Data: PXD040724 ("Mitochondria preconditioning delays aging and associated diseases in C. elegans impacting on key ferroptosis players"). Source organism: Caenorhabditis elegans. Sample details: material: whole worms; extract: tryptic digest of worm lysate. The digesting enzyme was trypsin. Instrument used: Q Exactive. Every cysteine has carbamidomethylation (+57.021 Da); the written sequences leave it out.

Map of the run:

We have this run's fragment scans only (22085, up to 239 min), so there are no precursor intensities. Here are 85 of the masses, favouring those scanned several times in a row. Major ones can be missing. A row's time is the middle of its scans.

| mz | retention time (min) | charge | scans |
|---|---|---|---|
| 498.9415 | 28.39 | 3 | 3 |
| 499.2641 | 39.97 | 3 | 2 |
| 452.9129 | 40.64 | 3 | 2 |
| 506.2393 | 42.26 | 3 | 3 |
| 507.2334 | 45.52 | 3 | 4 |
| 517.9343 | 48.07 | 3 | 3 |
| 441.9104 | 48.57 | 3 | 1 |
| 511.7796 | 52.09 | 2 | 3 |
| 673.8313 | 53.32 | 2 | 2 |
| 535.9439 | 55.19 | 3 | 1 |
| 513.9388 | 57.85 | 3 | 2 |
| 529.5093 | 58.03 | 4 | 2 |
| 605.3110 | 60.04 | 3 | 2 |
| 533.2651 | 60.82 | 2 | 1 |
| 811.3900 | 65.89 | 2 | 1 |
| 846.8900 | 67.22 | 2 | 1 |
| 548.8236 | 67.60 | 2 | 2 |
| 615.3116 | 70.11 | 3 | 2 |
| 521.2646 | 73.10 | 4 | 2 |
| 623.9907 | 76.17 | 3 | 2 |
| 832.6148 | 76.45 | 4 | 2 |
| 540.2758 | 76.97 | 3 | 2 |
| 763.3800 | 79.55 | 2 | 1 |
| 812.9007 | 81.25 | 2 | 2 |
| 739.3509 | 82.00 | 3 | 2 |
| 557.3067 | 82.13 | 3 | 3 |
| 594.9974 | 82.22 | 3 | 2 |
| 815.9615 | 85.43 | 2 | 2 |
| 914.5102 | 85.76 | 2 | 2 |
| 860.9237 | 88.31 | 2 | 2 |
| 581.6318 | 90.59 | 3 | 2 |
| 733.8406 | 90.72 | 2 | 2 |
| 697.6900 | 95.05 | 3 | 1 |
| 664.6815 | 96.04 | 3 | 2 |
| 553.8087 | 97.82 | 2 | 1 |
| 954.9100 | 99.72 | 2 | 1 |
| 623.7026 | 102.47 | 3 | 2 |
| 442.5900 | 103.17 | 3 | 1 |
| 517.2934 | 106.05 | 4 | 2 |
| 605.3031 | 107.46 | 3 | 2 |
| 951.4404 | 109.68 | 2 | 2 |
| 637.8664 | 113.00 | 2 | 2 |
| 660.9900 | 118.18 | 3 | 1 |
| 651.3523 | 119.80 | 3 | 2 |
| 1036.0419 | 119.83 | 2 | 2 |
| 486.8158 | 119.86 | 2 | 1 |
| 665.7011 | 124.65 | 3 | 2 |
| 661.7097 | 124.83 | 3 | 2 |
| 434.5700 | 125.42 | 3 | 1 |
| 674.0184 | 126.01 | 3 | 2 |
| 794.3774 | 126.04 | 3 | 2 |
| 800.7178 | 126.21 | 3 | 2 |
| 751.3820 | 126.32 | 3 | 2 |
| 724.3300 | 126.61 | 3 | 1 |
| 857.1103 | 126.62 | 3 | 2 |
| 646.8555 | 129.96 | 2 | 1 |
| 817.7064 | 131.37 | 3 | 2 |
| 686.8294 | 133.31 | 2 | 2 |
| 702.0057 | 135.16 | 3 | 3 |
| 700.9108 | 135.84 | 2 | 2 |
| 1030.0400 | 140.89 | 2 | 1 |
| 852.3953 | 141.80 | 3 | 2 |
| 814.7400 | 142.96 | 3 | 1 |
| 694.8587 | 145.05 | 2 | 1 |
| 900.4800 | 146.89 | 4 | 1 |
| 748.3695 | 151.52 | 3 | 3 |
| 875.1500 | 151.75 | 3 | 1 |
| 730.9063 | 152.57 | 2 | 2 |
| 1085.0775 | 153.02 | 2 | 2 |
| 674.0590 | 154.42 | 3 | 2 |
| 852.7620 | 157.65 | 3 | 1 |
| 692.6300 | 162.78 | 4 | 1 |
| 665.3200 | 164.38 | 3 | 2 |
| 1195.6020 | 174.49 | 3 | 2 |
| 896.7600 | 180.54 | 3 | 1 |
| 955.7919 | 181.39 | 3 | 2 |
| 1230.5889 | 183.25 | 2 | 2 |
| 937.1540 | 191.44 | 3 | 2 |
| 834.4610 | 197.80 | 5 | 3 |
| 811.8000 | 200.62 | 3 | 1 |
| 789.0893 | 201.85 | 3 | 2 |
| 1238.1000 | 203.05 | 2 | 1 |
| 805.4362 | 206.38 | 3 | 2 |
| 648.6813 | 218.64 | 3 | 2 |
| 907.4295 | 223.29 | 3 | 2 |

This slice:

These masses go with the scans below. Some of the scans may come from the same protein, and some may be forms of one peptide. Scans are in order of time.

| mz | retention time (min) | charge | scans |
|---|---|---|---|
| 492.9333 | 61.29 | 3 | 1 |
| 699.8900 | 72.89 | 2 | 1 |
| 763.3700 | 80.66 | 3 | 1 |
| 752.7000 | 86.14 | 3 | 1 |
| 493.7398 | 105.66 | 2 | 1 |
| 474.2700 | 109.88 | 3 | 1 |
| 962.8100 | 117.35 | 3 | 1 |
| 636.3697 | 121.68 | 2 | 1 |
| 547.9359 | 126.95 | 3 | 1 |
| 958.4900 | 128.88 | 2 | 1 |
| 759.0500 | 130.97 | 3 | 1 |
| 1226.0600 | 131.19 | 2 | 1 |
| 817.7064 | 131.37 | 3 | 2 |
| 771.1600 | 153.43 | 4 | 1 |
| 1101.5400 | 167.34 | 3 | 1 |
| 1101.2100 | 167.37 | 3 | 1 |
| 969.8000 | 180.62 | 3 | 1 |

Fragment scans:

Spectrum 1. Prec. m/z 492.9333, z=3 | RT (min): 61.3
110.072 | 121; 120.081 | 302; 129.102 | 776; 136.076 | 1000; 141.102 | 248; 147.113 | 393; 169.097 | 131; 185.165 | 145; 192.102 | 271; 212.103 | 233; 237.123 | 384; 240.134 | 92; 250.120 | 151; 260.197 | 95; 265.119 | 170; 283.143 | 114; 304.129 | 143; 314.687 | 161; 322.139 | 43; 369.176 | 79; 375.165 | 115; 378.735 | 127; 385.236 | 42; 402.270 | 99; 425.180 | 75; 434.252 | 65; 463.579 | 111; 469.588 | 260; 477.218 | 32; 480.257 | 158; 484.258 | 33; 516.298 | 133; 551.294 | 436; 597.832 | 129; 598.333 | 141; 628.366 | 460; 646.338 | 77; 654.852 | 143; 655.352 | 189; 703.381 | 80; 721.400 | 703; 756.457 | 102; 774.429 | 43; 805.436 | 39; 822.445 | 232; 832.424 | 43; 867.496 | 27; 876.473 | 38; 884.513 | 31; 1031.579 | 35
Annotated peaks: 120.081 imm(F), 129.102 y1-H2O, 136.076 imm(Y), 141.102 a2, 147.113 y1, 169.097 b2, 212.103 int. PN, 260.197 y2, 283.143 b3, 314.687 y6++, 369.176 int. PEAA, 375.165 int. PNY, 378.735 y7++, 402.270 y4, 425.180 int. NYF, 434.252 y8-NH3++, 516.298 y9++, 597.832 y10++, 598.333 y10++ 13C, 628.366 y6, 646.338 y11-NH3++, 654.852 y11++, 655.352 y11++ 13C, 703.381 y12++, 756.457 y7, 867.496 y8-NH3, 884.513 y8, 1031.579 y9
Sequence: APNYFQKPEAALK
Confidence in the match: 99%
Likely interfering peptide: YTGIATGFR/2 at m/z 493.26, with 265.119 b2, 322.139 b3, 480.257 y4, 551.294 y5, 721.400 y7, 822.445 y8

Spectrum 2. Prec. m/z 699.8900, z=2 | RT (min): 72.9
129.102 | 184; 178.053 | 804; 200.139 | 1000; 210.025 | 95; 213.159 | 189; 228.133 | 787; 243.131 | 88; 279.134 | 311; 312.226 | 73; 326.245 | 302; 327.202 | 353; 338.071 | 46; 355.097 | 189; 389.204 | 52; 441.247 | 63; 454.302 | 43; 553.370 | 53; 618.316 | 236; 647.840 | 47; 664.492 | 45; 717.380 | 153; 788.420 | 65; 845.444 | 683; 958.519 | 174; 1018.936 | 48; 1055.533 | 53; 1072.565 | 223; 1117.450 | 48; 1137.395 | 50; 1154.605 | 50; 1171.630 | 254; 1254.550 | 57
Annotated peaks: 129.102 y1-H2O, 200.139 a2, 213.159 int. IV, 228.133 b2, 327.202 b3, 441.247 b4, 618.316 y7, 717.380 y8, 788.420 y9, 845.444 y10, 958.519 y11, 1055.533 y12-NH3, 1072.565 y12, 1154.605 y13-NH3, 1171.630 y13
Sequence: NIVNLGAVGNGTAAK
Confidence in the match: 99%

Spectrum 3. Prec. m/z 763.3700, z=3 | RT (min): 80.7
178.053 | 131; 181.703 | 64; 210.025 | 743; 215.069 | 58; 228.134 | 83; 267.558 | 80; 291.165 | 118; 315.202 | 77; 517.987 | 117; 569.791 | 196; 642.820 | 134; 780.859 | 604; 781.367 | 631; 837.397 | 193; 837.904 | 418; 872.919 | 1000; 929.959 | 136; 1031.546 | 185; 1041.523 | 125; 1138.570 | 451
Annotated peaks: 228.134 int. NL, 291.165 y3, 569.791 y11++, 780.859 y15++, 781.367 y15++ 13C, 837.397 y16++, 872.919 y17++, 1041.523 y10, 1138.570 y11
Sequence: ASASNLAISGYDPYKSASVDGSK
Confidence in the match: 90%

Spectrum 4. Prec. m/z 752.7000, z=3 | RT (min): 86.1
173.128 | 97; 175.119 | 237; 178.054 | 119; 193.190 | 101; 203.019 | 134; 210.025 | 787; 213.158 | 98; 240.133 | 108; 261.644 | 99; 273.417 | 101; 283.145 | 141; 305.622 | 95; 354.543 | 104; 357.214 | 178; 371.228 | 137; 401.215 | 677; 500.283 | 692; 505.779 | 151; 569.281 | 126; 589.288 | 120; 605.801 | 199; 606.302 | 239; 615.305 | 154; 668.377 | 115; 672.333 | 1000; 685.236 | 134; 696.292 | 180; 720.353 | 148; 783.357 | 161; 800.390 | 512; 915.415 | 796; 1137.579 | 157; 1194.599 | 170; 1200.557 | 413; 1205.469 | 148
Annotated peaks: 175.119 y1, 357.214 int. EKV, 371.228 int. IEK, 401.215 y3, 500.283 y4, 605.801 b11-H2O++, 606.302 b11-H2O++ 13C, 615.305 y5, 672.333 y6, 720.353 b13-NH3++, 783.357 y7-NH3, 800.390 y7, 915.415 y8, 1200.557 y11
Sequence: QSIEKVEEIGDLDQGDVPER
Confidence in the match: 90%

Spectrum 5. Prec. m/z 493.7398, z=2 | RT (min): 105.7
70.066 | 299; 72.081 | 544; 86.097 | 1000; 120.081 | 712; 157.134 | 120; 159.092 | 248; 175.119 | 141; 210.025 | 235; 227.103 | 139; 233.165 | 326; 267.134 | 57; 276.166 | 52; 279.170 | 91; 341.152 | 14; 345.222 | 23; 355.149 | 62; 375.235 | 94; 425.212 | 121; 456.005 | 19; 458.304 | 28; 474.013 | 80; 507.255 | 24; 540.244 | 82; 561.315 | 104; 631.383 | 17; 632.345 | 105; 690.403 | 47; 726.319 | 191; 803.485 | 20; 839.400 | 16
Annotated peaks: 86.097 imm(L/I), 120.081 imm(F), 159.092 imm(W), 175.119 y1, 233.165 a2, 355.149 y5-NH3++, 425.212 y3, 540.244 y4, 726.319 y5, 839.400 y6
Sequence: FLWDSYR
Confidence in the match: 99%

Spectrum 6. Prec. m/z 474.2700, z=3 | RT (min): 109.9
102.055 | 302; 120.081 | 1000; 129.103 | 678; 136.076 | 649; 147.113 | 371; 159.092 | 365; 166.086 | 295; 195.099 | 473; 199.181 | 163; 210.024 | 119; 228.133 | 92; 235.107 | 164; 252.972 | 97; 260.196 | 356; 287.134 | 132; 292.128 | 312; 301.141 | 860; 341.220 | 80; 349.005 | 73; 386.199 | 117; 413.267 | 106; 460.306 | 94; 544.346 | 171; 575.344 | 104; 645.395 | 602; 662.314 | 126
Annotated peaks: none made
Sequence: unidentified

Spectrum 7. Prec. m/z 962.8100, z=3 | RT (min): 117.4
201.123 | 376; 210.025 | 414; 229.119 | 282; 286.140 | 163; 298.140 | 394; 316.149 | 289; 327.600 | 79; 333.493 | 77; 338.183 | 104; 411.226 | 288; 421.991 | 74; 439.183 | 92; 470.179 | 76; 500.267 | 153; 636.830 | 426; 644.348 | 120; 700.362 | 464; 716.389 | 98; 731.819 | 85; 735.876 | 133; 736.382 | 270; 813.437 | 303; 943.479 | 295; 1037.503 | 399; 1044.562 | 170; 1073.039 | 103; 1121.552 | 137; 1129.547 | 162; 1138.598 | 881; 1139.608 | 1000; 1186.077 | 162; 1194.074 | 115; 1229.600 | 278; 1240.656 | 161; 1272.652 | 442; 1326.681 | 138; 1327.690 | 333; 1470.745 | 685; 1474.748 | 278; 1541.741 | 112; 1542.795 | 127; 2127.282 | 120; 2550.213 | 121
Annotated peaks: 201.123 a2, 229.119 b2, 298.140 b3-H2O, 316.149 b3, 338.183 y2, 411.226 b4-H2O, 500.267 b5, 636.830 y11++, 716.389 y5, 735.876 y13++, 943.479 y17++, 1037.503 y19++, 1044.562 y9, 1073.039 y20++, 1121.552 y21-NH3++, 1194.074 y22++, 1229.600 y23++, 1272.652 y11, 1470.745 y13
Sequence: DLSLAQNASTN(deam)TQAPTPMGSLAHQIYR
Confidence in the match: 50%
Other possibilities: DLSLAQNASTNTQ(deam)APTPMGSLAHQIYR 30%

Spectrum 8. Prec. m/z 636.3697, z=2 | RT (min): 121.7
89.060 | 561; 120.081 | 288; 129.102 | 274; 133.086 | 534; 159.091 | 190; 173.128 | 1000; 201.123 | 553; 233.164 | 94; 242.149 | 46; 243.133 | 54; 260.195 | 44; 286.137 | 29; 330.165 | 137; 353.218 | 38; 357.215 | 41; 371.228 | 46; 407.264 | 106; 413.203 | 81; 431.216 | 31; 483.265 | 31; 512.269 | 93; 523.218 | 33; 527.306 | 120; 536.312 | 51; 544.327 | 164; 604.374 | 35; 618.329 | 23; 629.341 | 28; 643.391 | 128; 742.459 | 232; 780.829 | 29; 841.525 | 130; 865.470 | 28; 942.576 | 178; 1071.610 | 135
Annotated peaks: 120.081 imm(F), 129.102 y1-H2O, 173.128 a2, 201.123 b2, 243.133 int. LE, 260.195 y2, 330.165 b3, 407.264 y3, 413.203 b4-H2O, 431.216 b4, 512.269 b5-H2O, 536.312 y9++, 544.327 y4, 629.341 b6, 643.391 y5, 742.459 y6, 841.525 y7, 865.470 b8, 942.576 y8, 1071.610 y9
Sequence: SLETVVVHFLK
Confidence in the match: 99%

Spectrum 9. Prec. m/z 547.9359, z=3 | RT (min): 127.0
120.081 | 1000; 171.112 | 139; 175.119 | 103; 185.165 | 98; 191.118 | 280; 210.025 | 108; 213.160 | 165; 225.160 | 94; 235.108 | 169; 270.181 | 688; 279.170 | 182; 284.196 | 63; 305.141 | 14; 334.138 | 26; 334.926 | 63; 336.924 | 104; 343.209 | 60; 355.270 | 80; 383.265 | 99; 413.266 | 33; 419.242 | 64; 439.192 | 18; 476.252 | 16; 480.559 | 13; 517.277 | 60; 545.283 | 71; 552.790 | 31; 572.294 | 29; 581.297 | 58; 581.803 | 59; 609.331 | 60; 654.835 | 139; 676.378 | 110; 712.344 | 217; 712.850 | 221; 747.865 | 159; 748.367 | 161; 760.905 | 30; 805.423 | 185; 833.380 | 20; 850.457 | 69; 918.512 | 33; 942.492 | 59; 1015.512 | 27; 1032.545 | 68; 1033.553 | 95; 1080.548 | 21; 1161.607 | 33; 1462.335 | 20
Annotated peaks: 120.081 imm(F), 175.119 y1, 191.118 a2, 334.138 b3, 419.242 y3, 572.294 y9-H2O++, 581.297 y9++, 581.803 y9++ 13C, 654.835 y10++, 676.378 y5, 712.344 y11++, 712.850 y11++ 13C, 747.865 y12++, 748.367 y12++ 13C, 805.423 y6, 918.512 y7, 1015.512 y8-NH3, 1032.545 y8, 1161.607 y9
Sequence: FADFENLEKEMLR
Confidence in the match: 99%

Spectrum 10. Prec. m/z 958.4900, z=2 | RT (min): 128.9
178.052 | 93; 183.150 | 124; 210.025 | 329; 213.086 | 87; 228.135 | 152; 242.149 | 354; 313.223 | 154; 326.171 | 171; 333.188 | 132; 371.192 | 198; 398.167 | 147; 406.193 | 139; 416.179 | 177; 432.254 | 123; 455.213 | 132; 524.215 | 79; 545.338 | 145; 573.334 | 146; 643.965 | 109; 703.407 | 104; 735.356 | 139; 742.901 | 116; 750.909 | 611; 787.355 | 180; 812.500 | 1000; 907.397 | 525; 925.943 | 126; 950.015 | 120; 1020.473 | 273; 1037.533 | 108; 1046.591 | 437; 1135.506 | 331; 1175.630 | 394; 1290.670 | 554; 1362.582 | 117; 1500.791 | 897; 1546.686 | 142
Annotated peaks: 326.171 int. PLD, 333.188 y3, 398.167 b5-H2O, 416.179 b5, 432.254 y4, 455.213 int. EPLD, 545.338 y5, 750.909 y14++, 812.500 y8, 1046.591 y10, 1175.630 y11, 1290.670 y12, 1500.791 y14
Sequence: TAGGEPLDESFPAVIVASR
Confidence in the match: 90%

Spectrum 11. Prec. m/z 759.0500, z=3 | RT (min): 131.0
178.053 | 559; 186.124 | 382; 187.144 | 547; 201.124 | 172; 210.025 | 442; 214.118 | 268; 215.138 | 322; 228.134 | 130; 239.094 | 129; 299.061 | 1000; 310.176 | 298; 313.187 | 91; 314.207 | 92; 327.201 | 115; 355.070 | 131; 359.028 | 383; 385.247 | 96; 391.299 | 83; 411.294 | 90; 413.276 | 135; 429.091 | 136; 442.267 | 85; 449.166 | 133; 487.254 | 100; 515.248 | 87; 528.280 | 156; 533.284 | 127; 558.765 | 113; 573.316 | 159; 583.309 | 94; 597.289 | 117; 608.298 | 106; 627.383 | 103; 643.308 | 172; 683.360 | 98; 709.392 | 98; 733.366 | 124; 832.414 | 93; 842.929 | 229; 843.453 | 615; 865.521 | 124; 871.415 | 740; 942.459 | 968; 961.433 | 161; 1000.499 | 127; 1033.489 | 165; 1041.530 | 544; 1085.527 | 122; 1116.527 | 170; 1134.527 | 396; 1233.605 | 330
Annotated peaks: 228.134 int. LGG, 310.176 y2, 449.166 int. DDFA, 515.248 b6, 528.280 y4, 558.765 b12-H2O++, 608.298 b13-H2O++, 643.308 y5, 842.929 y15-H2O++, 871.415 y7, 942.459 y8, 1000.499 y19-NH3++, 1033.489 b11, 1041.530 y9, 1116.527 b12-H2O, 1134.527 b12, 1233.605 b13
Sequence: GAEGSLGGKFETVVALDDFAYK picked at isotope +1
Confidence in the match: 90%

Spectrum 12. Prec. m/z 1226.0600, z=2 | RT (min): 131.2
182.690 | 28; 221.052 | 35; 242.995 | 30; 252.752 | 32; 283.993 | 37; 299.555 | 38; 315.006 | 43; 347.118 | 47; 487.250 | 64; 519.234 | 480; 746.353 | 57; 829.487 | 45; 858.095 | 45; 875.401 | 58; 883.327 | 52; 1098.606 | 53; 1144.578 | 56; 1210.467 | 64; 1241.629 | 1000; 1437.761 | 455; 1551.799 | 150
Annotated peaks: 347.118 b2, 519.234 y4, 746.353 y6, 875.401 y7, 1144.578 y10, 1210.467 b10, 1241.629 y11, 1437.761 y13, 1551.799 y14
Sequence: CWSSDTYNPVPGVIENIPSCR
Confidence in the match: 90%

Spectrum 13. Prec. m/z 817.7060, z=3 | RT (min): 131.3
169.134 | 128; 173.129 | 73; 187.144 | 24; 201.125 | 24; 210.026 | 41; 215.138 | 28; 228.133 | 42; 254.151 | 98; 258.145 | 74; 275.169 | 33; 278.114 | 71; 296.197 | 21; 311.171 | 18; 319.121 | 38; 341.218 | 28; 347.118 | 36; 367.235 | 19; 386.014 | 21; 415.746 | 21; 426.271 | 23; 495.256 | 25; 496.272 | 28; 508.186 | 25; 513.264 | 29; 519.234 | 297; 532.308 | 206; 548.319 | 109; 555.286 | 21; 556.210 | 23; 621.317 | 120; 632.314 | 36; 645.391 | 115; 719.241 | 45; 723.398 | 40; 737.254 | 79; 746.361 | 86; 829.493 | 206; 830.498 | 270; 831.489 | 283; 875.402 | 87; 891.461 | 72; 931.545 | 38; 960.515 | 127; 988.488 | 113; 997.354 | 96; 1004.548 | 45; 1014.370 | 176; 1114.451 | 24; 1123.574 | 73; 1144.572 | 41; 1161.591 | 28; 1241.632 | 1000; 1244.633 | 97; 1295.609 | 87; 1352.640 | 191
The same neutral mass as scan 12, in a different charge state and at about the same time. Recurring here: scan 12's b2, y4, y6, y7, y10 and y11.
Annotated peaks: 228.133 int. NI, 254.151 int. VPG, 278.114 int. YN, 311.171 int. NPV, 319.121 a2, 347.118 b2, 367.235 int. PGVI, 519.234 y4, 621.317 y11++, 632.314 y5, 719.241 b6-H2O, 737.254 b6, 746.361 y6, 875.402 y7, 988.488 y8, 1014.370 b8, 1144.572 y10, 1241.632 y11
Sequence: CWSSDTYNPVPGVIENIPSCR
Confidence in the match: 99%

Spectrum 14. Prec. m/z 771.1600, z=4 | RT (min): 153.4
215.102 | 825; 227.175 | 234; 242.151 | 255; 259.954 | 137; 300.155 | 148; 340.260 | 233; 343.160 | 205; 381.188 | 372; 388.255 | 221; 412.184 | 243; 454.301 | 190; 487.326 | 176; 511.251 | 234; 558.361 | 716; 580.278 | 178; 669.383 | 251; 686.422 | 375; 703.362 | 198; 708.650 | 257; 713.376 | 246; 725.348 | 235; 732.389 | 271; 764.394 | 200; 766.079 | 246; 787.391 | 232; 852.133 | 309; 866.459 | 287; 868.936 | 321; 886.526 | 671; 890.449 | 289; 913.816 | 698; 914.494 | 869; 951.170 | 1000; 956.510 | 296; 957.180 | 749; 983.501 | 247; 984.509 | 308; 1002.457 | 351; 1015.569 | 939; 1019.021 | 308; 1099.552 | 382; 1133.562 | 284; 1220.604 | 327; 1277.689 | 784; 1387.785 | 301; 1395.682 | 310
Annotated peaks: 215.102 b2, 242.151 int. LQ, 343.160 b3, 388.255 y4, 412.184 b4-H2O, 487.326 y5, 511.251 b5-H2O, 558.361 y6, 669.383 y7-NH3, 686.422 y7, 886.526 y9, 913.816 y25+++, 956.510 y26+++, 984.509 b17++, 1015.569 y10, 1133.562 b20-NH3++, 1277.689 y12, 1387.785 y13-H2O
Sequence: DVQSVLDTVTRPDHLQYVESLQAVAAVK
Confidence in the match: 90%

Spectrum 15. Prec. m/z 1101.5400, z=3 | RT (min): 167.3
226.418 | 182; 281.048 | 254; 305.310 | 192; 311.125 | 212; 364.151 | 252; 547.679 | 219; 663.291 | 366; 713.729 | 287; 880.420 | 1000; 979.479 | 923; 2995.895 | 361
Annotated peaks: 364.151 b3, 663.291 b6, 880.420 y9, 979.479 y10
Sequence: AEYIDAPISGGVTGAQQATLTFMVGAGNDATFK picked at isotope +1
Confidence in the match: 55%

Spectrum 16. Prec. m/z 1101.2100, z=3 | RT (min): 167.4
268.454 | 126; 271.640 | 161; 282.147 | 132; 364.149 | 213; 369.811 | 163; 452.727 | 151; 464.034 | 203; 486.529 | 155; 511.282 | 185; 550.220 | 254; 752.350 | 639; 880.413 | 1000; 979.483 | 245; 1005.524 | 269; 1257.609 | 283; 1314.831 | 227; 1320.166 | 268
Annotated peaks: 282.147 y5-H2O++, 364.149 b3, 752.350 y7, 880.413 y9, 979.483 y10, 1257.609 y12, 1320.166 y27++
Sequence: AEYIDAPISGGVTGAQQATLTFMVGAGNDATFK
Confidence in the match: 60%

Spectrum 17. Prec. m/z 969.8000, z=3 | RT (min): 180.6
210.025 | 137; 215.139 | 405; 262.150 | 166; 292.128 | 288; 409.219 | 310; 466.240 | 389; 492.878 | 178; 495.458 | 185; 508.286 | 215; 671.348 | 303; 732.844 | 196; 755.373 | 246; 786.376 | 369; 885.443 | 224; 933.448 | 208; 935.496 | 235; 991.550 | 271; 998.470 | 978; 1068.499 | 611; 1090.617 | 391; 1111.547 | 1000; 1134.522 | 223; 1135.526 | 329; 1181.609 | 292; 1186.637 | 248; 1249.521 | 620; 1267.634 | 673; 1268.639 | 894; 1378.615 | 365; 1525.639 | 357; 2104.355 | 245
Annotated peaks: none made
Sequence: unidentified

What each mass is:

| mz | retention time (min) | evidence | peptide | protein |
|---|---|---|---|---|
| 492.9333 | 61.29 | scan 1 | APNYFQKPEAALK | egl-45 |
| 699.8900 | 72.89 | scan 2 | NIVNLGAVGNGTAAK | B0250.5 |
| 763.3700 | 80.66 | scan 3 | ASASNLAISGYDPYKSASVDGSK | vha-19 |
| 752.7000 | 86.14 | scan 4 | QSIEKVEEIGDLDQGDVPER | egl-45 |
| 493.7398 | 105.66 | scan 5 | FLWDSYR | egl-45 |
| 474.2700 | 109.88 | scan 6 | not assigned | - |
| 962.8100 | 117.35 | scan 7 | DLSLAQNASTN(deam)TQAPTPMGSLAHQIYR (uncertain) | B0250.5, if the peptide is right |
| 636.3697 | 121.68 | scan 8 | SLETVVVHFLK | egl-45 |
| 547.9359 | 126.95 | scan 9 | FADFENLEKEMLR | algn-5 |
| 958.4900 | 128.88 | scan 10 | TAGGEPLDESFPAVIVASR | algn-5 |
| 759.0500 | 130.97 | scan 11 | GAEGSLGGKFETVVALDDFAYK picked at isotope +1 | grd-5 |
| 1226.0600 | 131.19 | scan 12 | CWSSDTYNPVPGVIENIPSCR | B0250.5 |
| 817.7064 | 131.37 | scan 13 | CWSSDTYNPVPGVIENIPSCR | B0250.5 |
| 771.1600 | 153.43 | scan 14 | DVQSVLDTVTRPDHLQYVESLQAVAAVK | egl-45 |
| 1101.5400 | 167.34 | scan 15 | AEYIDAPISGGVTGAQQATLTFMVGAGNDATFK picked at isotope +1 (uncertain) | B0250.5, if the peptide is right |
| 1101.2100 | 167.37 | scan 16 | AEYIDAPISGGVTGAQQATLTFMVGAGNDATFK (uncertain) | B0250.5, if the peptide is right |
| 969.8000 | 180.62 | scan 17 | not assigned | - |

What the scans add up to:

- Scans 1, 4, 5, 8 and 14: 5 peptides of Eukaryotic translation initiation factor 3 subunit A (egl-45, P34339). These scans cover residues 2-14, 86-96, 108-127, 153-159 and 416-443 of its 1076 residues.
- Scans 2, 12 and 13: 2 peptides of Probable 3-hydroxyisobutyrate dehydrogenase, mitochondrial (B0250.5, Q9XTI0). These scans cover residues 158-172 and 214-234 of its 299 residues. Scans 7, 15 and 16 may belong here too.
- Scans 9 and 10: 2 peptides of dolichyl-phosphate beta-glucosyltransferase (algn-5, Q8WSL9). These scans cover residues 184-215 of its 339 residues.